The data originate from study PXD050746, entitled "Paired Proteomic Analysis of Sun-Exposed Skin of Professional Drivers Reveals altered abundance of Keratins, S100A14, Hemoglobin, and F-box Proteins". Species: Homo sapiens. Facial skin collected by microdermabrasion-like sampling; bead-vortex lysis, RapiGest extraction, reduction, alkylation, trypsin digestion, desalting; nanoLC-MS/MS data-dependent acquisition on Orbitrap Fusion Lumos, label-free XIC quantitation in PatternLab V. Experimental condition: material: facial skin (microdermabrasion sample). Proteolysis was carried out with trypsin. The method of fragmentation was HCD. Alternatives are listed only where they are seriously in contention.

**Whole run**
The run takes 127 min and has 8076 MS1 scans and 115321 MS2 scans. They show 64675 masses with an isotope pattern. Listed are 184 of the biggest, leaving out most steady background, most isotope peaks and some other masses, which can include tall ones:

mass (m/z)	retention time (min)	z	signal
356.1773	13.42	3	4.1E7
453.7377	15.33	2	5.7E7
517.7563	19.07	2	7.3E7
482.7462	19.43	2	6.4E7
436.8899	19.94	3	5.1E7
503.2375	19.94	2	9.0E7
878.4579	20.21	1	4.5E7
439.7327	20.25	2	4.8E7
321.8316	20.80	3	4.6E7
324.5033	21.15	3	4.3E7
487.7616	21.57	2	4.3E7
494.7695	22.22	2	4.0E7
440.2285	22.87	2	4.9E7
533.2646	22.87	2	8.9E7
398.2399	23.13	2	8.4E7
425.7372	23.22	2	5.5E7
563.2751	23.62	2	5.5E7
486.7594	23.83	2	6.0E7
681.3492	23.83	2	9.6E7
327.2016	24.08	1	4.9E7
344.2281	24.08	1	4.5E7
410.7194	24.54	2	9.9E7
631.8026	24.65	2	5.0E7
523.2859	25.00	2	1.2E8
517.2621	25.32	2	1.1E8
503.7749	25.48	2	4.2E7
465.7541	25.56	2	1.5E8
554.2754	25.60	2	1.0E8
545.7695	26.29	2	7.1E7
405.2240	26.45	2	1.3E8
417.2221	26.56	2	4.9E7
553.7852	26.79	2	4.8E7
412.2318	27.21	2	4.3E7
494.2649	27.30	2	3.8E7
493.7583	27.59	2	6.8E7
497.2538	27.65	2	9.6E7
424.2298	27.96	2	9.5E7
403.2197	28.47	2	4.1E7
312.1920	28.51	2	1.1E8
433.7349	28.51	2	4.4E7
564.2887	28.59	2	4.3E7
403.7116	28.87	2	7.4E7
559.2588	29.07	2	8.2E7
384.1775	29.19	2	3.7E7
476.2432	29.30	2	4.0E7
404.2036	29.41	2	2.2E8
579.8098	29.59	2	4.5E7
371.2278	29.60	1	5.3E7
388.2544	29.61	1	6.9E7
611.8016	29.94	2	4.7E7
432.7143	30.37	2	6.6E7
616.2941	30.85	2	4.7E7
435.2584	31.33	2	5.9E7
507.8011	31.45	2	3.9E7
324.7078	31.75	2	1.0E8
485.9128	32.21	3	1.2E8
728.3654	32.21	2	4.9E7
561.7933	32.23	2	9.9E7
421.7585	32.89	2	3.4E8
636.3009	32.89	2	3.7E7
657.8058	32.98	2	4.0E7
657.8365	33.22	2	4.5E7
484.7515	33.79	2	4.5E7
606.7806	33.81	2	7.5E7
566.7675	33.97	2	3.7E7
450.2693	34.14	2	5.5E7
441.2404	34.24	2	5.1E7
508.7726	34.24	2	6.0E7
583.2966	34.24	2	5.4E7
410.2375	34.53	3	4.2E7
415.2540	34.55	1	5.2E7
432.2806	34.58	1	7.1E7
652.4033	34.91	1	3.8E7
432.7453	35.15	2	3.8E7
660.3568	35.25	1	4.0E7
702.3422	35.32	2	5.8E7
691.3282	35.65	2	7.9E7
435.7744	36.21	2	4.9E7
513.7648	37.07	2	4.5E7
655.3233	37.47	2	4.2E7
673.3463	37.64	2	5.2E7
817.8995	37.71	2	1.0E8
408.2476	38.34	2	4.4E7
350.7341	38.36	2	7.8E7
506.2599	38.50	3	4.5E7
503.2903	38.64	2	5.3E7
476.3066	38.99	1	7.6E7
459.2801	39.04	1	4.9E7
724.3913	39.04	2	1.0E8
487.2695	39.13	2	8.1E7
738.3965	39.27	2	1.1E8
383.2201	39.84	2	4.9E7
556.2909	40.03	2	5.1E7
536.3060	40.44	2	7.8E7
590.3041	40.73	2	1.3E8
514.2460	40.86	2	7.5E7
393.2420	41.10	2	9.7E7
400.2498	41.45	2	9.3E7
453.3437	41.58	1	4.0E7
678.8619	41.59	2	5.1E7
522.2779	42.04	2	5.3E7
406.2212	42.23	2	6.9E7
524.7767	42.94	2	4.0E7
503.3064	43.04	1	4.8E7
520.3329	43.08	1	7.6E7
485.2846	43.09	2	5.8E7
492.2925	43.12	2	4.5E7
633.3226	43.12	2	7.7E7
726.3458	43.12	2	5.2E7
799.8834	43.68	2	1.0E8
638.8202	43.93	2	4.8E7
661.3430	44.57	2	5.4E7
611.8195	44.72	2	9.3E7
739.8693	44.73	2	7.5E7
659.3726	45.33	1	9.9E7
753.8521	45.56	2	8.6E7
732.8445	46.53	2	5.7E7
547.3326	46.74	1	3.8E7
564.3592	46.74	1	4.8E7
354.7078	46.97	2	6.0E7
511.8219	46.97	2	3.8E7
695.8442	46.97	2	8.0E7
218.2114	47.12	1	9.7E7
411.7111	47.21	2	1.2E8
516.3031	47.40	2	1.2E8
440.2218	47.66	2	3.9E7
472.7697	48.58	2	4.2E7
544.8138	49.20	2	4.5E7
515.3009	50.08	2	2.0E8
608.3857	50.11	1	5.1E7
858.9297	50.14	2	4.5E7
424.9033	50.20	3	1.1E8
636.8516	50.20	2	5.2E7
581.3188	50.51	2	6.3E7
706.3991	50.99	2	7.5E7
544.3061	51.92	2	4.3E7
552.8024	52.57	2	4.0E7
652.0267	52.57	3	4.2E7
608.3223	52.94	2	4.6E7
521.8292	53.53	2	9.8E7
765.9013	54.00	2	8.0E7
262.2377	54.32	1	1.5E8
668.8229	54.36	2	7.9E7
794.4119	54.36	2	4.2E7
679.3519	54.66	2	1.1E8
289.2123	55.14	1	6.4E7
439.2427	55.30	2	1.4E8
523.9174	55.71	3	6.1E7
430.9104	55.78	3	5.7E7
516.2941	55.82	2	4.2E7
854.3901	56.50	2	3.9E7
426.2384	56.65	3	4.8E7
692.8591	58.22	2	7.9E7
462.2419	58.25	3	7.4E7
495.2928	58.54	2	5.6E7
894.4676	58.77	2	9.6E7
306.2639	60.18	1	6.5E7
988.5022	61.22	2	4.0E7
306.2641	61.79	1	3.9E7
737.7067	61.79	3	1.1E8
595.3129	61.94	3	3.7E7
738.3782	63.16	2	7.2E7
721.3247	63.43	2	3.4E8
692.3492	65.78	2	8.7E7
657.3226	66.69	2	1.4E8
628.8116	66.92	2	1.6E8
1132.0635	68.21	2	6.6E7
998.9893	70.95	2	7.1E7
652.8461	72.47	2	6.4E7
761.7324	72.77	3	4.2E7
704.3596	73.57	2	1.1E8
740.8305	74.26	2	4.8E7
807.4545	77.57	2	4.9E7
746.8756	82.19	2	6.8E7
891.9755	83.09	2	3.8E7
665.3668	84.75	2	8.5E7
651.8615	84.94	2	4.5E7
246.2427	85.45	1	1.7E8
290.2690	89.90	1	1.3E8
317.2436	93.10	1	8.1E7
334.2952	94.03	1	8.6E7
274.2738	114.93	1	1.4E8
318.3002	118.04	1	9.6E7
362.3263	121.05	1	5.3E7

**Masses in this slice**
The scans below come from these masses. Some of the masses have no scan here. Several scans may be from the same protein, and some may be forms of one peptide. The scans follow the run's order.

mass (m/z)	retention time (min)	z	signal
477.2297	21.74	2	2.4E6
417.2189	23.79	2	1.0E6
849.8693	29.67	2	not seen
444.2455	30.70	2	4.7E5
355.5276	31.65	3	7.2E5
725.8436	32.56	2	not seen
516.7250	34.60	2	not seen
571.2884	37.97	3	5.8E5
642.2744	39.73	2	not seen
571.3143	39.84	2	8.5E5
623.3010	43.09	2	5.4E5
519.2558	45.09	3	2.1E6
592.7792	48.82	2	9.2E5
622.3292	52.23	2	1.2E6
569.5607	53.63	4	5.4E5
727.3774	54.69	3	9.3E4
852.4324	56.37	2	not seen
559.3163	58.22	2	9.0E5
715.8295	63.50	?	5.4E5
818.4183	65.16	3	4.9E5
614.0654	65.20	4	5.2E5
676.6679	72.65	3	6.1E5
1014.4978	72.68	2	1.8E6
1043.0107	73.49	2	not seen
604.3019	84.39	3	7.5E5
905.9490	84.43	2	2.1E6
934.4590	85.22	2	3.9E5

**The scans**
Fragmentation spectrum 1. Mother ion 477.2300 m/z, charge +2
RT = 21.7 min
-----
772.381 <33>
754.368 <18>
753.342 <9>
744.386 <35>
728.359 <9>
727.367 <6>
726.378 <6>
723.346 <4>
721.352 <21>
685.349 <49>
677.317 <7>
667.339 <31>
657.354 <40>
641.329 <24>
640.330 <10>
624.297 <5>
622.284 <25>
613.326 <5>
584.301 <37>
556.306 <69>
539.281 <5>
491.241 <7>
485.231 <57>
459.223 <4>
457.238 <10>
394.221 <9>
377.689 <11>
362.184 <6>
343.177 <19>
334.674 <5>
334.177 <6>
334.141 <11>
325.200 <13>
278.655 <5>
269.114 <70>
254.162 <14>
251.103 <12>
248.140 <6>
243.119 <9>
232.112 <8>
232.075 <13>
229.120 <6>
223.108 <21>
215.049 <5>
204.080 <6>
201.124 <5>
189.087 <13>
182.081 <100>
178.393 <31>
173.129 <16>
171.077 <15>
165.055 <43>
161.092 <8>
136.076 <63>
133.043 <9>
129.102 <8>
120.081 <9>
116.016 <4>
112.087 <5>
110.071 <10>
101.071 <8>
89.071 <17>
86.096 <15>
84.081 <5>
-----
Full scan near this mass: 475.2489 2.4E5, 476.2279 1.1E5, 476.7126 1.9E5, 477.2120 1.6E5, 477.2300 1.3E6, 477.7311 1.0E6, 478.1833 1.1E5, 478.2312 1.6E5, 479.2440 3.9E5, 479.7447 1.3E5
Best hit: RPAC(cam)VTSY
Estimated confidence: 0.99
Source protein: Keratin-associated protein 16-1 (KRTAP16-1, A8MUX0) (or a close relative)
Ion assignments: y_1 (182.081), y_2 (269.114), a_5 (556.306), imm. Y (136.076), b_4 (485.231), b_6 (685.349), a_6 (657.354), b_5 (584.301), a_7 (744.386), b_7 (772.381), b_6-H2O (667.339), b_6++ (343.177), b_7-H2O (754.368), VT-CO internal (173.129), TS-H2O internal (171.077), b_2 (254.162), AC(cam) internal (232.075), TS internal (189.087), b_3 (325.200), y_2-H2O (251.103), b_7-H2O++ (377.689), a_4 (457.238), b_4++ (243.119), imm. C(cam) (133.043), TS-CO internal (161.092), AC(cam)-CO internal (204.080), imm. R-NH3 (112.087), VT internal (201.124)

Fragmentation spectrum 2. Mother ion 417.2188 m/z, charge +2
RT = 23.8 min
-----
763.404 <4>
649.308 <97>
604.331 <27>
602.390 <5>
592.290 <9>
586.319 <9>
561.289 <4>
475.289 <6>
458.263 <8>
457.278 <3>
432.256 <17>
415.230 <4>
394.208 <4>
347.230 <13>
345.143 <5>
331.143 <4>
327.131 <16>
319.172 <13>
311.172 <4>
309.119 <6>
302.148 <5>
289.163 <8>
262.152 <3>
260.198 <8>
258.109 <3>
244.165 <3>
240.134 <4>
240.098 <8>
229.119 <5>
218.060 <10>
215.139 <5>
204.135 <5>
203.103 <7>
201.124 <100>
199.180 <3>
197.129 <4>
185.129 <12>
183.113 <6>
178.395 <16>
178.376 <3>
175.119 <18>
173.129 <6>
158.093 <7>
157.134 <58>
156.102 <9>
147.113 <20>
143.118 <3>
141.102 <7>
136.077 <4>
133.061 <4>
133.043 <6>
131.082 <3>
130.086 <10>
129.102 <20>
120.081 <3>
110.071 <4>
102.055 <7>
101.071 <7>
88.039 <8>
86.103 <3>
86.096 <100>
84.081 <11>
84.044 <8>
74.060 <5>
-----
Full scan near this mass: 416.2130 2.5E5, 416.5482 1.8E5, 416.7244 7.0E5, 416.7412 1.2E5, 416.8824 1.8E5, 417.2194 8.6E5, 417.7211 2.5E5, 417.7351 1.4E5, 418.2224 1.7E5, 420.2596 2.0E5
Best hit: ALGC(cam)LGSR
Estimated confidence: 0.99
Source protein: Keratin, type II cuticular Hb2 (KRT82, Q9NSB4) (or a close relative)
Ion assignments: imm. L/I (86.096), y_6 (649.308), a_2 (157.134), y_1 (175.119), y_4 (432.256), y_3 (319.172), b_2 (185.129), GC(cam) internal (218.060), y_5 (592.290), y_1-NH3 (158.093), imm. C(cam) (133.043), y_3-NH3 (302.148), y_4-NH3 (415.230), LGC(cam) internal (331.143), y_2 (262.152)

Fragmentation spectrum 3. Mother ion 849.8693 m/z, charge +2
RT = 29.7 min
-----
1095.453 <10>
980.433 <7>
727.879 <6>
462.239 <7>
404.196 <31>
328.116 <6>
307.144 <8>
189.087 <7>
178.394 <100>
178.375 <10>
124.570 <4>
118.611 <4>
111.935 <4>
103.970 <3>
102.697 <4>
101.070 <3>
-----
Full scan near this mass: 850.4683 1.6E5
Best hit: STSSQLDC(cam)VDTTPC(cam)K
Estimated confidence: 0.90
Source protein: Keratin-associated protein 16-1 (KRTAP16-1, A8MUX0) (or a close relative)
Ion assignments: y_3 (404.196), y_9 (1095.453), y_2 (307.144), b_2 (189.087), y_8 (980.433), imm. Q (101.070)

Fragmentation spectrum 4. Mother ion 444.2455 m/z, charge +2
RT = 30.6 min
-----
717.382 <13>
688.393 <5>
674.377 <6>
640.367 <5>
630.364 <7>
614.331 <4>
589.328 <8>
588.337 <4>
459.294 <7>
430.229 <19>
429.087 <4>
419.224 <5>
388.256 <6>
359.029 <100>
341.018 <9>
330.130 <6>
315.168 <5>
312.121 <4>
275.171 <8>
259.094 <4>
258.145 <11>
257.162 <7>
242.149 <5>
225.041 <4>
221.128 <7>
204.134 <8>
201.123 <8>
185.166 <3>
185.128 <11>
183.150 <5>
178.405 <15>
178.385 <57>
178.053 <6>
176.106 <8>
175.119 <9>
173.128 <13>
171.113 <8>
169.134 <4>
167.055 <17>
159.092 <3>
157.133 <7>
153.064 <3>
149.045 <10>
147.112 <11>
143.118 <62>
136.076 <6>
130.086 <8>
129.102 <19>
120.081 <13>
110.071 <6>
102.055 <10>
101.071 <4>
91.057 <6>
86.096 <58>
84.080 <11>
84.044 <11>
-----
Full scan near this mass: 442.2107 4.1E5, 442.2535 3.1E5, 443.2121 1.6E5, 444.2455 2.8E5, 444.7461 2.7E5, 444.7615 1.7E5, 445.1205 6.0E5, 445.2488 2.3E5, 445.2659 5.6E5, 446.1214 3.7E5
Best hit: GLEEALQK
Estimated confidence: 0.95
Source protein: Keratin, type II cuticular Hb2 (KRT82, Q9NSB4) (or a close relative)
Ion assignments: a_2 (143.118), imm. L/I (86.096), y_1-H2O (129.102), y_6 (717.382), y_1 (147.112), imm. E-H2O (84.044), y_2-NH3 (258.145), imm. K-NH3 (84.080), imm. E (102.055), y_1-NH3 (130.086), b_2 (171.113), y_2 (275.171), y_2-H2O (257.162), y_4 (459.294), EEA internal (330.130), y_3 (388.256), EEA-H2O internal (312.121), y_5 (588.337), imm. Q (101.071)

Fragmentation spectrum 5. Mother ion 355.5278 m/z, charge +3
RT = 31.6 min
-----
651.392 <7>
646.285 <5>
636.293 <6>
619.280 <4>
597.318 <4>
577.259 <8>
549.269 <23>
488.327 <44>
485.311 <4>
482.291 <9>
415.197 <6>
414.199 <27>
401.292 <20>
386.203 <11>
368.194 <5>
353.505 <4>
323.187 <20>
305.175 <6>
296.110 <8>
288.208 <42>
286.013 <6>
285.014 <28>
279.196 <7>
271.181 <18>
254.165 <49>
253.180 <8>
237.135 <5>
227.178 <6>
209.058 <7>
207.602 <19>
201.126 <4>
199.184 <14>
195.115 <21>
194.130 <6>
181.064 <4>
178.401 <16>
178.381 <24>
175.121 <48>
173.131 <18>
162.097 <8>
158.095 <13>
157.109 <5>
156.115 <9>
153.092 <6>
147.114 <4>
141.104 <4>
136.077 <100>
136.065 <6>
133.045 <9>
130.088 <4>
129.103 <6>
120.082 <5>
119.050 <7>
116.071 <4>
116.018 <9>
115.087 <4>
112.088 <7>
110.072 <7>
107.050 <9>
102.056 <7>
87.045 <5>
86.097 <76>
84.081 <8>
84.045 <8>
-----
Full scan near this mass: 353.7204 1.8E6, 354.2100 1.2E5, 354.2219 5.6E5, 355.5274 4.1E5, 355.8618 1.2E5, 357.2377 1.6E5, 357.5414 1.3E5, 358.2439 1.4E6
Best hit: RPC(cam)YSILR
Estimated confidence: 0.99
Source protein: Keratin-associated protein 16-1 (KRTAP16-1, A8MUX0) (or a close relative)
Ion assignments: imm. Y (136.077), imm. L/I (86.097), b_2 (254.165), y_1 (175.121), y_4 (488.327), y_2 (288.208), b_3 (414.199), a_4 (549.269), y_3 (401.292), b_3++ (207.602), y_2-NH3 (271.181), SI-CO internal (173.131), IL-CO internal (199.184), y_1-NH3 (158.095), a_3 (386.203), imm. C(cam) (133.045), b_4 (577.259), imm. R-NH3 (112.088), y_5 (651.392), IL internal (227.178), y_1-H2O (157.109), b_5-H2O (646.285), b_2-NH3 (237.135), SI internal (201.126)

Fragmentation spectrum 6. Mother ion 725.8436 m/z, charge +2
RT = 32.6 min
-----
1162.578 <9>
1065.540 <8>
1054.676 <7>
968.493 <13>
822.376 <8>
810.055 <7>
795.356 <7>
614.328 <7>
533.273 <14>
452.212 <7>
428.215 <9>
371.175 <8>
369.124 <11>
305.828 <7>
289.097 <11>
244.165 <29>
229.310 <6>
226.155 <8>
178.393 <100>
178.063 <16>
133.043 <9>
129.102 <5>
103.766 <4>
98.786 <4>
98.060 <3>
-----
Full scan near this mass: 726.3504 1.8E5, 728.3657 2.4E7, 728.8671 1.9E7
Best hit: C(cam)QPPPQEPC(cam)IPK
Estimated confidence: 0.90
Source protein: Cornifin-A (SPRR1A, P35321) (or a close relative)
Ion assignments: y_2 (244.165), y_9++ (533.273), y_8 (968.493), b_3-NH3 (369.124), b_2 (289.097), a_1 (133.043), y_2-H2O (226.155), y_9 (1065.540), PC(cam)I internal (371.175), y_5 (614.328), PPQE internal (452.212), y_1-H2O (129.102)

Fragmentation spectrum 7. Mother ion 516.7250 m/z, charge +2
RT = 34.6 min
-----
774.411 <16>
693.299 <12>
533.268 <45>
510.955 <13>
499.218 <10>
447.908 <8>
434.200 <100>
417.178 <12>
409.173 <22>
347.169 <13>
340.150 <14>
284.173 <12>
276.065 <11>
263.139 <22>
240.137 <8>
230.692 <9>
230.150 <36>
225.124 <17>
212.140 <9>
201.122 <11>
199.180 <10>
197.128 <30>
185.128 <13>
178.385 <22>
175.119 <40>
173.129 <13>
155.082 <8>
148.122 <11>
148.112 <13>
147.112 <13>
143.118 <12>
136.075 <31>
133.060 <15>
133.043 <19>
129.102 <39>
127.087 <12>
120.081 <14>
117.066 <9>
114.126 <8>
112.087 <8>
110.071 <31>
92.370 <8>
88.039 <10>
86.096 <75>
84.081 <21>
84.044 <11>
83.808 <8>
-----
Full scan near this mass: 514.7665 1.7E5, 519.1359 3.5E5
Best hit: (pyro)-QLDC(cam)VSGDR
Estimated confidence: 0.99
Source protein: Keratin, type II cuticular Hb2 (KRT82, Q9NSB4) (or a close relative)
Ion assignments: y_4 (434.200), imm. L/I (86.096), y_5 (533.268), y_1 (175.119), a_2 (197.128), imm. C(cam) (133.043), b_2 (225.124), b_3 (340.150), y_3 (347.169), y_4-NH3 (417.178), y_6 (693.299), a_1 (84.044), DC(cam) internal (276.065), imm. D (88.039), imm. R-NH3 (112.087)

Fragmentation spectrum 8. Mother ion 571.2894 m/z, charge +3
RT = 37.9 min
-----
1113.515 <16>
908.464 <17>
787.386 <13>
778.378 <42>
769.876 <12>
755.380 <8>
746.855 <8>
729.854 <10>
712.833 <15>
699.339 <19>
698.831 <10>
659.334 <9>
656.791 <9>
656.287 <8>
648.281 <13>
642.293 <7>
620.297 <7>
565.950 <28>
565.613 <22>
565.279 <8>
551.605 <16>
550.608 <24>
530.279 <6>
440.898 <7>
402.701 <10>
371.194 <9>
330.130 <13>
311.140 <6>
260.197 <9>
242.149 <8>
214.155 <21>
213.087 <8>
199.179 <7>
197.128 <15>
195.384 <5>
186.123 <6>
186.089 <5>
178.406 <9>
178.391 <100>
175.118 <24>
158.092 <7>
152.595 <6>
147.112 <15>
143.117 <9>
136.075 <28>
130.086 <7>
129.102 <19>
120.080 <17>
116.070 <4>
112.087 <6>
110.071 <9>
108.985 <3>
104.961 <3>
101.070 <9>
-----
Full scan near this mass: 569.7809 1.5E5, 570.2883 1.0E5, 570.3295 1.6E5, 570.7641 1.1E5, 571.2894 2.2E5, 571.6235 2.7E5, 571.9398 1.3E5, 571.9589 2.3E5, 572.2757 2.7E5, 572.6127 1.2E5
Best hit: RPAC(cam)YRPC(cam)YSILR
Estimated confidence: 0.99
Source protein: Keratin-associated protein 16-1 (KRTAP16-1, A8MUX0) (or a close relative)
Ion assignments: y_12++ (778.378), precursor-NH3+++ isotope (565.950), imm. Y (136.075), y_1 (175.118), precursor-NH3+++ (565.613), y_7 (908.464), b_11++ (712.833), b_5 (648.281), y_12-NH3++ (769.876), b_6++ (402.701), y_11++ (729.854), b_10++ isotope (656.791), precursor-H2O+++ (565.279), b_10++ (656.287), y_1-NH3 (158.092), a_5 (620.297), imm. R-NH3 (112.087)

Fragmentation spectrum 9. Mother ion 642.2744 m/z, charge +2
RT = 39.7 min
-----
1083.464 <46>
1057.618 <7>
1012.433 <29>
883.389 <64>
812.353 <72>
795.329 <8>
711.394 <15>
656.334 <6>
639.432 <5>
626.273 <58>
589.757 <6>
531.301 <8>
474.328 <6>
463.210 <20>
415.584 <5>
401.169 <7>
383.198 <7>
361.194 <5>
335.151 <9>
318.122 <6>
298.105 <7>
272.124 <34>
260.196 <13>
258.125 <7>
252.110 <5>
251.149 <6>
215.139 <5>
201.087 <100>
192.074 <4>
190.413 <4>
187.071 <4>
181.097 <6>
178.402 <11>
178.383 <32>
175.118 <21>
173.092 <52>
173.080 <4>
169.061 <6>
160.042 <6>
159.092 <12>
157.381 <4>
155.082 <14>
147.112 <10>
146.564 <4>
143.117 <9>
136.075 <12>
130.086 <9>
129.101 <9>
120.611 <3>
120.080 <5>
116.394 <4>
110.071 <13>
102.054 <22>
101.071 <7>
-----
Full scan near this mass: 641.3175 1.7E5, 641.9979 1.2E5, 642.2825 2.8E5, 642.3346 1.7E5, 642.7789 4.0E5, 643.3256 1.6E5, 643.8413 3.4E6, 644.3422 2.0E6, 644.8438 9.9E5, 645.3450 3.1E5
Best hit: AEAEAWYQC(cam)R
Estimated confidence: 0.90
Source protein: Keratin, type II cuticular Hb2 (KRT82, Q9NSB4) (or a close relative)
Ion assignments: b_2 (201.087), y_5 (812.353), y_6 (883.389), y_4 (626.273), a_2 (173.092), y_8 (1083.464), b_3 (272.124), y_7 (1012.433), imm. E (102.054), y_1 (175.118), y_3 (463.210), imm. Y (136.075), imm. W (159.092), y_2 (335.151), y_5-NH3 (795.329), b_4 (401.169), imm. Q (101.071), AW internal (258.125), y_2-NH3 (318.122)

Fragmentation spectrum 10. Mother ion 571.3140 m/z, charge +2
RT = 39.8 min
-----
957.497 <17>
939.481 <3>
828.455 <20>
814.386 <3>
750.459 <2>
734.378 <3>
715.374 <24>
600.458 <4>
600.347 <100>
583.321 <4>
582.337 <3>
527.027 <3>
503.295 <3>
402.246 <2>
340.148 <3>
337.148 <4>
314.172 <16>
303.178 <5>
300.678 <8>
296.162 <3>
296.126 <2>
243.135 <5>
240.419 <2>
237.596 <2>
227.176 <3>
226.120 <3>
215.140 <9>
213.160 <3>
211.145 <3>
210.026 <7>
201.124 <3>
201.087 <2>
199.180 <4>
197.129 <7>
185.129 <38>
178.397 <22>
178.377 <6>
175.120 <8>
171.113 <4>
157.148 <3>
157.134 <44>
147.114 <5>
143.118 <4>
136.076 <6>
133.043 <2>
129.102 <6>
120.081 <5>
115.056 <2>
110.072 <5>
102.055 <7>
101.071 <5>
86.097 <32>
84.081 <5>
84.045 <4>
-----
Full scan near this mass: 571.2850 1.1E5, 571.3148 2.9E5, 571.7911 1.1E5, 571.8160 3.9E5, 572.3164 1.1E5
Best hit: ALEIDPTVQR
Estimated confidence: 0.99
Source protein: Keratin, type II cuticular Hb2 (KRT82, Q9NSB4) (or a close relative)
Ion assignments: y_5 (600.347), a_2 (157.134), b_2 (185.129), imm. L/I (86.097), y_6 (715.374), y_7 (828.455), y_8 (957.497), b_3 (314.172), LE-CO internal (215.140), y_1 (175.120), y_5++ (300.678), imm. E (102.055), LE internal (243.135), y_2 (303.178), imm. Q (101.071), imm. E-H2O (84.045), y_5-NH3 (583.321), TV internal (201.124), y_4 (503.295), y_5-H2O (582.337), b_3-H2O (296.162), y_3 (402.246)

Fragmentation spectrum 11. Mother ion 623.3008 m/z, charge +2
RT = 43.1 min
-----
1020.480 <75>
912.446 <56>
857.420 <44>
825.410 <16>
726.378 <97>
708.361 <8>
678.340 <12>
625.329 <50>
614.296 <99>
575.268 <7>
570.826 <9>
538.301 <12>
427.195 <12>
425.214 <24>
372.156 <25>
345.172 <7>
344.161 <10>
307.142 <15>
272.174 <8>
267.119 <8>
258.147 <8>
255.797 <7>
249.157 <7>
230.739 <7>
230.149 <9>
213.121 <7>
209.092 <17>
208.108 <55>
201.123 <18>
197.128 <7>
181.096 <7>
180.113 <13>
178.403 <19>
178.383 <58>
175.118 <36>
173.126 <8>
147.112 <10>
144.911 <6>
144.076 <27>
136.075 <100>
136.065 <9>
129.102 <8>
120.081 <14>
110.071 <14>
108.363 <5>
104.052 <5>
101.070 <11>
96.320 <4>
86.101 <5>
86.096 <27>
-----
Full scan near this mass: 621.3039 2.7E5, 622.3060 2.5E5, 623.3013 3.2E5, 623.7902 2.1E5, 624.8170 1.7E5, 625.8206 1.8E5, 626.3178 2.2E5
Best hit: QPYMTSISYR
Estimated confidence: 0.99
Source protein: Keratin-associated protein 16-1 (KRTAP16-1, A8MUX0) (or a close relative)
Ion assignments: imm. Y (136.075), precursor-H2O++ (614.296), y_6 (726.378), y_8 (1020.480), b_2-H2O (208.108), y_5 (625.329), y_7 (857.420), y_1 (175.118), imm. L/I (86.096), b_3-NH3 (372.156), y_3 (425.214), SI internal (201.123), b_2-NH3 (209.092), y_4 (538.301), a_1 (101.070), y_6-H2O (708.361), imm. M (104.052)

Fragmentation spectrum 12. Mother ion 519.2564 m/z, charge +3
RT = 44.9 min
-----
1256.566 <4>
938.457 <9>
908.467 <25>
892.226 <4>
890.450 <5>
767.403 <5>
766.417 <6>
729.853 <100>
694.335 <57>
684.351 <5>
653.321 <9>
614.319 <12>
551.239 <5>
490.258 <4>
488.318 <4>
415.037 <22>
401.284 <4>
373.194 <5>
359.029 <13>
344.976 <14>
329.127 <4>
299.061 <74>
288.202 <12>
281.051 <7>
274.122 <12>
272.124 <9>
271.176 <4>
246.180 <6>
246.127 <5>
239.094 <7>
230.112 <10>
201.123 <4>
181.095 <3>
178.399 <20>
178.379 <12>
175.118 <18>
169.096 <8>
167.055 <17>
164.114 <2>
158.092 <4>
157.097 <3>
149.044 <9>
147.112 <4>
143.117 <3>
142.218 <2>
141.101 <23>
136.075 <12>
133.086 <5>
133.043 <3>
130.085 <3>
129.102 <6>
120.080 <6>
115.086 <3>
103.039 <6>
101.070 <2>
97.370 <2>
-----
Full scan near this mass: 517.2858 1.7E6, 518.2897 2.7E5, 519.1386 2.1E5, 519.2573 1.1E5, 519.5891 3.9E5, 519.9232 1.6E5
Against scan 8, the neutral mass is about 156.10 Da lighter. The peaks in common include that scan's y_1, y_7 and y_11++.
Best hit: PAC(cam)YRPC(cam)YSILR
Estimated confidence: 0.99
Source protein: Keratin-associated protein 16-1 (KRTAP16-1, A8MUX0) (or a close relative)
Ion assignments: y_11++ (729.853), y_10++ (694.335), y_7 (908.467), a_2 (141.101), y_1 (175.118), y_2 (288.202), y_9++ (614.319), imm. Y (136.075), b_2 (169.096), AC(cam)YR internal (551.239), y_7-H2O (890.450), y_4 (488.318), y_2-NH3 (271.176), y_1-NH3 (158.092), SI internal (201.123), y_3 (401.284), b_3 (329.127), imm. C(cam) (133.043)

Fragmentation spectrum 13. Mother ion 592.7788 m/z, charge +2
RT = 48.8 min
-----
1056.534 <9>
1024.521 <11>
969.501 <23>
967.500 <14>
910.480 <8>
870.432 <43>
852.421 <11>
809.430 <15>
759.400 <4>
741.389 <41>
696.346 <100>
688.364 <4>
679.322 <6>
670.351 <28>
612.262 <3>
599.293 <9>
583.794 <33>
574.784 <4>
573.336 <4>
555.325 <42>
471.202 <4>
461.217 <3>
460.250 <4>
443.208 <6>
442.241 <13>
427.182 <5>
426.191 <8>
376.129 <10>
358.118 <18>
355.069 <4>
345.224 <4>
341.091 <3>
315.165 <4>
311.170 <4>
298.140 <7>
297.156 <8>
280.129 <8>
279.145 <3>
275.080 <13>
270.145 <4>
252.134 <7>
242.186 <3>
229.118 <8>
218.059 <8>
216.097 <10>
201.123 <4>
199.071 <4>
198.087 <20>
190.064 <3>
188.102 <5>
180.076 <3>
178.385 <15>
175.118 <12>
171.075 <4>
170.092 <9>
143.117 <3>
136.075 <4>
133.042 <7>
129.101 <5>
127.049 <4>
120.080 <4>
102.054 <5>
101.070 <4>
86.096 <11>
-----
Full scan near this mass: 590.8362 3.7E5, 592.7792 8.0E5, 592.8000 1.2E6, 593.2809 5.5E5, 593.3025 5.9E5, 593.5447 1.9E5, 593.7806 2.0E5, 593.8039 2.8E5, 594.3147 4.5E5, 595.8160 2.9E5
Best hit: C(cam)GGTLPGFGYR
Estimated confidence: 0.99
Source protein: Keratin, type II cuticular Hb2 (KRT82, Q9NSB4) (or a close relative)
Ion assignments: y_6 (696.346), GGT-H2O internal (198.087), b_4-H2O (358.118), y_7 (809.430), y_9 (967.500), b_3 (275.080), y_1 (175.118), imm. L/I (86.096), y_10 (1024.521), b_4 (376.129), GGT internal (216.097), y_5 (599.293), b_2 (218.059), y_8 (910.480), a_1 (133.042), y_6-NH3 (679.322), b_5-H2O (471.202), imm. Y (136.075), imm. F (120.080), a_2 (190.064)

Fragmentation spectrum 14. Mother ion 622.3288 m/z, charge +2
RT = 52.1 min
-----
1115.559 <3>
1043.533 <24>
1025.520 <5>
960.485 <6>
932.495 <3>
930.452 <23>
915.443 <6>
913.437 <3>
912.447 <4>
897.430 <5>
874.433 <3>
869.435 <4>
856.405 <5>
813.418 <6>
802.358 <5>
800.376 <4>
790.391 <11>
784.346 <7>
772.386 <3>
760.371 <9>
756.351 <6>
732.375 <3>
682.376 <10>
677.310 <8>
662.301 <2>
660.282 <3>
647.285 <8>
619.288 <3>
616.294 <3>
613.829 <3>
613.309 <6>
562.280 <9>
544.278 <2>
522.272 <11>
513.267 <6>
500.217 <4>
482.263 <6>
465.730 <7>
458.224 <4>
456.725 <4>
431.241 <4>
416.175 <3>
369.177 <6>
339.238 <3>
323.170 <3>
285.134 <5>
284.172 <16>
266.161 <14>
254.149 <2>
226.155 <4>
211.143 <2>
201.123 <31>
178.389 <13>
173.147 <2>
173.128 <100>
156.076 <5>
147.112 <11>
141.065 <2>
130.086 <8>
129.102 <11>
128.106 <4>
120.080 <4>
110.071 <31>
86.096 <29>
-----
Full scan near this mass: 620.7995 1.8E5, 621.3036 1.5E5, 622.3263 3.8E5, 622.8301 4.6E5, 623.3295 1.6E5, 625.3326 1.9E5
Best hit: TVVT(-h2o)GIEMFHK
Estimated confidence: 0.45
Next best: TVVTGIE(-h2o)MFHK (0.40)
Source protein: Elongation factor Tu, mitochondrial (TUFM, P49411)
Ion assignments for the first candidate: a_2 (173.128), b_2 (201.123), imm. H (110.071), imm. L/I (86.096), y_9 (1043.533), y_2 (284.172), y_2-H2O (266.161), y_1 (147.112), y_1-H2O (129.102), y_9++ (522.272), b_7 (682.376), y_4 (562.280), y_1-NH3 (130.086), b_9 (960.485), b_8 (813.418), y_9-H2O++ (513.267), y_9-H2O (1025.520), FH internal (285.134), y_3 (431.241), imm. F (120.080), a_9 (932.495), MFH internal (416.175), T(-h2o)G internal (141.065), T(-h2o)GI internal (254.149)

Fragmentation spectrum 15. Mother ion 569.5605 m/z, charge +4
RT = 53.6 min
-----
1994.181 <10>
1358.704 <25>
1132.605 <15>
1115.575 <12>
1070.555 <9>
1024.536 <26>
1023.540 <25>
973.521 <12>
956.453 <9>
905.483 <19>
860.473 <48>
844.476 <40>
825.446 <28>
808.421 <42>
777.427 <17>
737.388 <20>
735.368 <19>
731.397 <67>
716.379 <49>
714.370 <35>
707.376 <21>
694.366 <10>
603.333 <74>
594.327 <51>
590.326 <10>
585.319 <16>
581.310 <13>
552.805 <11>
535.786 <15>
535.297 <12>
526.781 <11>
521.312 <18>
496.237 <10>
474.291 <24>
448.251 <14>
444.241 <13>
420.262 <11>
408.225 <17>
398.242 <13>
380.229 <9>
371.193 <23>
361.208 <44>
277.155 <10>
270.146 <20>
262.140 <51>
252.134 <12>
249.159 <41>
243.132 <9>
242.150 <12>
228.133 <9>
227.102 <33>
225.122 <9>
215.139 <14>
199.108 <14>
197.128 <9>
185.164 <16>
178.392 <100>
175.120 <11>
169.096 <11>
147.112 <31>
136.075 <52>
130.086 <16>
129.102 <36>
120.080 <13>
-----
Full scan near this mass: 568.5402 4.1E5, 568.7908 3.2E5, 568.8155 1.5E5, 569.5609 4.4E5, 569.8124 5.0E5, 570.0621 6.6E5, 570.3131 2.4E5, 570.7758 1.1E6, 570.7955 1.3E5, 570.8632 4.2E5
Best hit: (pyro)-QLDGVPATIDVLPEIVEAVEGK
Estimated confidence: 0.70
Next best: TLNRLLM(ox)HHIRDC(cam)LPELK (0.15)
Source protein: 2-Hydroxyacid oxidase 1 (HAO1, Q9UJM8), if the peptide is right
Ion assignments for the first candidate: y_7 (731.397), y_8 (844.476), y_1-H2O (129.102), y_7-NH3 (714.370), y_1 (147.112), y_1-NH3 (130.086), y_10++ (535.786), y_9 (973.521), y_10-H2O++ (526.781), b_5 (496.237), b_2 (225.122), a_2 (197.128), y_10 (1070.555)

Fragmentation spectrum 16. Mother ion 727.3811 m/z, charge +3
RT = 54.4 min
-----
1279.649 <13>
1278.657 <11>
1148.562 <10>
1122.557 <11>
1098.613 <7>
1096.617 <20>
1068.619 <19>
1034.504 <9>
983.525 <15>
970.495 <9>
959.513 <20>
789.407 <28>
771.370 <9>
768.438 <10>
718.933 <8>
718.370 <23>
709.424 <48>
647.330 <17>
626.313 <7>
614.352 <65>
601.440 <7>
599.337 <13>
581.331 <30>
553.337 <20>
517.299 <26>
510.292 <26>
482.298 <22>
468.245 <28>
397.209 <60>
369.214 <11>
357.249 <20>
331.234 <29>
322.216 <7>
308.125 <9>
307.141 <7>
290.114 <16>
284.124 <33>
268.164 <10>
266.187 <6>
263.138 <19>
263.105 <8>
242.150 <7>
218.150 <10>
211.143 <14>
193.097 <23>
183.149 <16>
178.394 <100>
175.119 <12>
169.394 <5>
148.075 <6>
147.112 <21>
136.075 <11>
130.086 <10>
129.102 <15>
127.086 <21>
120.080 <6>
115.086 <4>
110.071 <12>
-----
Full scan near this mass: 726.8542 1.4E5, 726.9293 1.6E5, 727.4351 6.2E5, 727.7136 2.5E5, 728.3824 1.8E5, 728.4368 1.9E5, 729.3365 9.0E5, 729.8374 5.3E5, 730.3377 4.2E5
Best hit: AGESVLVHGASGGVGLAAC(cam)QIAR
Estimated confidence: 0.90
Source protein: Quinone oxidoreductase (CRYZ, Q08257)
Ion assignments: y_7 (789.407), y_6 (718.370), y_9 (959.513), y_5 (647.330), imm. H (110.071), y_1 (175.119), b_15 (1278.657), b_13 (1122.557)

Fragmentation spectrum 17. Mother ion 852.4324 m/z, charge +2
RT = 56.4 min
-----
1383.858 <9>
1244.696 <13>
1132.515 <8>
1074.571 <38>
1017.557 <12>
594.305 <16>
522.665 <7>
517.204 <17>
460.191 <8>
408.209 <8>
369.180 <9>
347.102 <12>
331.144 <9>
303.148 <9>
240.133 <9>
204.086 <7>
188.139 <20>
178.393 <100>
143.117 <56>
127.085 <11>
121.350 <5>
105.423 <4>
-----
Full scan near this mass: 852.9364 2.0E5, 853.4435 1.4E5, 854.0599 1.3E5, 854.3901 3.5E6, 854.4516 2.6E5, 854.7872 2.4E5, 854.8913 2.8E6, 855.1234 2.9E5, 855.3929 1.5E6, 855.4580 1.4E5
Best hit: (cam)-LC(cam)EGIGPVNISVSSSK
Estimated confidence: 0.40
Source protein: Keratin, type II cuticular Hb2 (KRT82, Q9NSB4) (or a close relative), if the peptide is right
Ion assignments: a_1 (143.117), y_11 (1074.571), b_4 (517.204), y_6 (594.305), y_13 (1244.696), C(cam)EG internal (347.102), y_10 (1017.557), b_2 (331.144), a_2 (303.148), b_3 (460.191), y_4 (408.209)

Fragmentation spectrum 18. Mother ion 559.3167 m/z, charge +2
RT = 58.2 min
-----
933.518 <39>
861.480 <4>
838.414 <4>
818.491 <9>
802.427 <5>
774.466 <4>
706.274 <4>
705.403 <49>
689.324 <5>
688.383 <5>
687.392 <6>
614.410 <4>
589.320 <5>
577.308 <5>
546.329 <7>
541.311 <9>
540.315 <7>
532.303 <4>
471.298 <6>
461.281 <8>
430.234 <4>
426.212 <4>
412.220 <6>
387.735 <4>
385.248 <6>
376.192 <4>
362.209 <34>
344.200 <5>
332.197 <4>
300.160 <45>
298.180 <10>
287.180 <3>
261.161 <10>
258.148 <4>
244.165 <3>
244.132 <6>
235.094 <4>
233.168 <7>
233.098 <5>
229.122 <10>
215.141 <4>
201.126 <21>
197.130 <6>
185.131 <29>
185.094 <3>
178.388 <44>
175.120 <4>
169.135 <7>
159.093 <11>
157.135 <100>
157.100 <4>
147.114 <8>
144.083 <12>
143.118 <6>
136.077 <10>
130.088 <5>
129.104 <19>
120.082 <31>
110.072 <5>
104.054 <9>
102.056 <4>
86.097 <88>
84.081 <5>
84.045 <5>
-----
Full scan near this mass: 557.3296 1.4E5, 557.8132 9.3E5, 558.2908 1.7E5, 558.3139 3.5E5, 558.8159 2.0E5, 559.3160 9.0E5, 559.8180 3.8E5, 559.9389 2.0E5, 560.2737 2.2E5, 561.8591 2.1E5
Best hit: AIDIFPVTNK
Estimated confidence: 0.99
Source protein: Inactive C-alpha-formylglycine-generating enzyme 2 (SUMF2, Q8NBJ7)
Ion assignments: a_2 (157.135), imm. L/I (86.097), y_6 (705.403), b_3 (300.160), y_8 (933.518), y_3 (362.209), imm. F (120.082), b_2 (185.131), VT internal (201.126), y_1-H2O (129.104), y_2 (261.161), ID internal (229.122), PVT internal (298.180), y_5-NH3 (541.311), y_7 (818.491), y_1 (147.114), y_4 (461.281), PV-CO internal (169.135), y_6-H2O (687.392), y_2-NH3 (244.132), PV internal (197.130), imm. K-NH3 (84.081), y_6-NH3 (688.383), y_1-NH3 (130.088), y_6-H2O++ (344.200), DIF internal (376.192)

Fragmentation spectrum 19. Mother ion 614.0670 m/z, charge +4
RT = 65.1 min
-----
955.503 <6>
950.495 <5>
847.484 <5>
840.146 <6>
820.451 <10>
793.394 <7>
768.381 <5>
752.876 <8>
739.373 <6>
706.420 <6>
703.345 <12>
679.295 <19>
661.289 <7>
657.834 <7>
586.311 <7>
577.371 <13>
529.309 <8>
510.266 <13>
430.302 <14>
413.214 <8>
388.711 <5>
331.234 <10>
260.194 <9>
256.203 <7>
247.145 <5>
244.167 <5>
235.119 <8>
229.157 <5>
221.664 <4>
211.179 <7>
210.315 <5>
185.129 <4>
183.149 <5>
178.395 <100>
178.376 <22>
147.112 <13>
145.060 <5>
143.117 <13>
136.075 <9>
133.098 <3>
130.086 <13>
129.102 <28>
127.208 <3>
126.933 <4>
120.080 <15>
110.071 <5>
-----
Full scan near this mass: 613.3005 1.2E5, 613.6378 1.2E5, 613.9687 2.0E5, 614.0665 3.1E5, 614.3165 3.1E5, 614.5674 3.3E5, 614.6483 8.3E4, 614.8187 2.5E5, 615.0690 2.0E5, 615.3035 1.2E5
Best hit: KYEEELSLRPC(cam)VENEFVALK
Estimated confidence: 0.99
Source protein: Keratin, type II cuticular Hb2 (KRT82, Q9NSB4) (or a close relative)
Ion assignments: y_1-H2O (129.102), b_5 (679.295), imm. F (120.080), y_4 (430.302), y_5 (577.371), y_1 (147.112), y_1-NH3 (130.086), b_11++ (703.345), y_3 (331.234), y_7 (820.451), imm. Y (136.075), y_2 (260.194), b_12++ (752.876), b_5-H2O (661.289), y_6 (706.420)

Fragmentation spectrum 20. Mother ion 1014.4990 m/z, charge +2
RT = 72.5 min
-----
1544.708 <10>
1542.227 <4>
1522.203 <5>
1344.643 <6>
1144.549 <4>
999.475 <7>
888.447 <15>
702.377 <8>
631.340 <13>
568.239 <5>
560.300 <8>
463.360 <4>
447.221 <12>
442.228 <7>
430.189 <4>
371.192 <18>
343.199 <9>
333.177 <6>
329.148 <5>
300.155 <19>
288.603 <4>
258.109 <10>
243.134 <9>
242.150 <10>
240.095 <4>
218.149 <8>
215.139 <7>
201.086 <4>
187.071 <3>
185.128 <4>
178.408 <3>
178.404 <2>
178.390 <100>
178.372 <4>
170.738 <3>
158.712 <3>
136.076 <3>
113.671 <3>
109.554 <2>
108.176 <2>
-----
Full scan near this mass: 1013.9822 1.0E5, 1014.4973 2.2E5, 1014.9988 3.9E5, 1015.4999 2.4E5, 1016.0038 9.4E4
Best hit: LEGAIAEAEQQGEAALNDAK
Estimated confidence: 0.99
Source protein: Keratin, type II cuticular Hb2 (KRT82, Q9NSB4) (or a close relative)
Ion assignments: b_3 (300.155), b_4 (371.192), y_9 (888.447), y_6 (631.340), y_4 (447.221), EQ internal (258.109), GAI internal (242.150), y_15 (1544.708), b_2 (243.134), a_4 (343.199), y_7 (702.377), y_5 (560.300), y_2 (218.149), a_2 (215.139), y_10-NH3 (999.475), y_3 (333.177), y_13 (1344.643), y_11 (1144.549), y_4-NH3 (430.189), AE internal (201.086), AI internal (185.128), EG internal (187.071)

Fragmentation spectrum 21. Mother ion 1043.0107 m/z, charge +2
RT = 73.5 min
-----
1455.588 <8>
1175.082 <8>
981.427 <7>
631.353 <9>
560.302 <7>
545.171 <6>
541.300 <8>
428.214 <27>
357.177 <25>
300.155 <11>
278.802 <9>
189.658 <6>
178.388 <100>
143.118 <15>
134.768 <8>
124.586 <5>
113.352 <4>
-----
Best hit: (cam)-LEGAIAEAEQQGEAALNDAK
Estimated confidence: 0.40
Source protein: Keratin, type II cuticular Hb2 (KRT82, Q9NSB4) (or a close relative), if the peptide is right
Ion assignments: b_4 (428.214), b_3 (357.177), a_1 (143.118), b_2 (300.155), b_5 (541.300), y_5 (560.302)

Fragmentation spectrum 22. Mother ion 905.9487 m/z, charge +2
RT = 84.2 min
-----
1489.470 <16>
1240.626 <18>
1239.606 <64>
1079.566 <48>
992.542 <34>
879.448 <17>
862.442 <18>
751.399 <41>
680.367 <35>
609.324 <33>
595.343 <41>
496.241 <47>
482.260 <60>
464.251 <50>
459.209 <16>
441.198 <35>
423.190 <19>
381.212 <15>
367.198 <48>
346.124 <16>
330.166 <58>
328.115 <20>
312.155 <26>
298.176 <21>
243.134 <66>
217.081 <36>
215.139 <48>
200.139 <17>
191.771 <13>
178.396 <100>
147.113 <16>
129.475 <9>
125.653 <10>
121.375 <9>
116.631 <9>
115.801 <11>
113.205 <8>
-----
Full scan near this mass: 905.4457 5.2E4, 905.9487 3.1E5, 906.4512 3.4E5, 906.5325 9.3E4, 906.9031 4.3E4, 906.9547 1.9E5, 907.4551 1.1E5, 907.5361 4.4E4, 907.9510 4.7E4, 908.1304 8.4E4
Best hit: LESELC(cam)SLQAALEGYK
Estimated confidence: 0.99
Source protein: Keratin, type II cuticular Hb2 (KRT82, Q9NSB4) (or a close relative)
Ion assignments: b_2 (243.134), y_11 (1239.606), b_3 (330.166), y_10 (1079.566), y_3 (367.198), a_2 (215.139), y_4 (496.241), y_7 (751.399), ES internal (217.081), b_4-H2O (441.198), y_6 (680.367), y_9 (992.542), y_5 (609.324), b_3-H2O (312.155), ESE-H2O internal (328.115), b_4 (459.209), y_1 (147.113), ESE internal (346.124)

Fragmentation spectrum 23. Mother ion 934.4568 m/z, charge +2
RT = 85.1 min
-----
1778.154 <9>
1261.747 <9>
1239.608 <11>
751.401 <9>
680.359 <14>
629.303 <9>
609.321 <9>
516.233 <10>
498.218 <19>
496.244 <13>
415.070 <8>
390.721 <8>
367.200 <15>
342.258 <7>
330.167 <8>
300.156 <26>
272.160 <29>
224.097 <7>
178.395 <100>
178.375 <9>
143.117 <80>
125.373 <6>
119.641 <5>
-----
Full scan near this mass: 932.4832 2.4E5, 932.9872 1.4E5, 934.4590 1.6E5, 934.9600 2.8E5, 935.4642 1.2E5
Against scan 22, the neutral mass is about 57.02 Da heavier. Shared peaks include scan 22's y_3, y_4, y_5, y_6, y_7 and y_11. Moved by the same mass: scan 22's b_2 to 300.156, b_4 to 516.233.
Best hit: (cam)-LESELC(cam)SLQAALEGYK
Estimated confidence: 0.65
Next best: LE(cam)SELC(cam)SLQAALEGYK (0.05)
Source protein: Keratin, type II cuticular Hb2 (KRT82, Q9NSB4) (or a close relative), if the peptide is right
Ion assignments for the first candidate: a_1 (143.117), a_2 (272.160), b_2 (300.156), b_4-H2O (498.218), y_3 (367.200), y_6 (680.359), y_4 (496.244), y_11 (1239.608), b_4 (516.233), y_7 (751.401), y_5 (609.321), SEL internal (330.167)

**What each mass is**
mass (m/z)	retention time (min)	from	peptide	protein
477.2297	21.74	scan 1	RPAC(cam)VTSY	KRTAP16-1 (or a close relative)
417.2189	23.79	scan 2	ALGC(cam)LGSR	KRT82 (or a close relative)
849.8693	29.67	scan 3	STSSQLDC(cam)VDTTPC(cam)K	KRTAP16-1 (or a close relative)
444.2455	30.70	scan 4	GLEEALQK	KRT82 (or a close relative)
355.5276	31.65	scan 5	RPC(cam)YSILR	KRTAP16-1 (or a close relative)
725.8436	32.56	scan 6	C(cam)QPPPQEPC(cam)IPK	SPRR1A (or a close relative)
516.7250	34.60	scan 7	(pyro)-QLDC(cam)VSGDR	KRT82 (or a close relative)
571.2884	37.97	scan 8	RPAC(cam)YRPC(cam)YSILR	KRTAP16-1 (or a close relative)
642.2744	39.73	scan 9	AEAEAWYQC(cam)R	KRT82 (or a close relative)
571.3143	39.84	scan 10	ALEIDPTVQR	KRT82 (or a close relative)
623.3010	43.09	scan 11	QPYMTSISYR	KRTAP16-1 (or a close relative)
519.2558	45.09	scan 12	PAC(cam)YRPC(cam)YSILR	KRTAP16-1 (or a close relative)
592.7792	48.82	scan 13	C(cam)GGTLPGFGYR	KRT82 (or a close relative)
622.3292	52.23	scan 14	TVVT(-h2o)GIEMFHK (site uncertain)	TUFM
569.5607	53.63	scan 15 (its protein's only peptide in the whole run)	(pyro)-QLDGVPATIDVLPEIVEAVEGK (uncertain)	HAO1, if the peptide is right (rests on one peptide)
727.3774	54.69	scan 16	AGESVLVHGASGGVGLAAC(cam)QIAR	CRYZ
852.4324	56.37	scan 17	(cam)-LC(cam)EGIGPVNISVSSSK (only a guess)	KRT82 (or a close relative), if the peptide is right
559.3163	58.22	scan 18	AIDIFPVTNK	SUMF2
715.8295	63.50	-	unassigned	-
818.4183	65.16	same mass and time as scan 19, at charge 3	KYEEELSLRPC(cam)VENEFVALK	KRT82 (or a close relative)
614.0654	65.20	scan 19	KYEEELSLRPC(cam)VENEFVALK	KRT82 (or a close relative)
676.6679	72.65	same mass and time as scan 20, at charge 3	LEGAIAEAEQQGEAALNDAK	KRT82 (or a close relative)
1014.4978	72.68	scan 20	LEGAIAEAEQQGEAALNDAK	KRT82 (or a close relative)
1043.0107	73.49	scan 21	(cam)-LEGAIAEAEQQGEAALNDAK (only a guess)	KRT82 (or a close relative), if the peptide is right
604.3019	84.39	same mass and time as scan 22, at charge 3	LESELC(cam)SLQAALEGYK	KRT82 (or a close relative)
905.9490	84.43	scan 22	LESELC(cam)SLQAALEGYK	KRT82 (or a close relative)
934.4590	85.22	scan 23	(cam)-LESELC(cam)SLQAALEGYK (uncertain)	KRT82 (or a close relative), if the peptide is right

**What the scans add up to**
- Scans 1, 3, 5, 8, 11 and 12: 6 peptides of Keratin-associated protein 16-1 (KRTAP16-1, A8MUX0). These scans cover residues 413-442 and 466-480 of its 517 residues.
- Scans 2, 4, 7, 9, 10, 13, 19, 20 and 22: 9 peptides of Keratin, type II cuticular Hb2 (KRT82, Q9NSB4). These scans cover residues 48-55, 71-81, 106-115, 179-187, 190-205, 207-226, 305-314, 360-379 and 384-391 of its 513 residues. Scans 17, 21 and 23 may belong here too.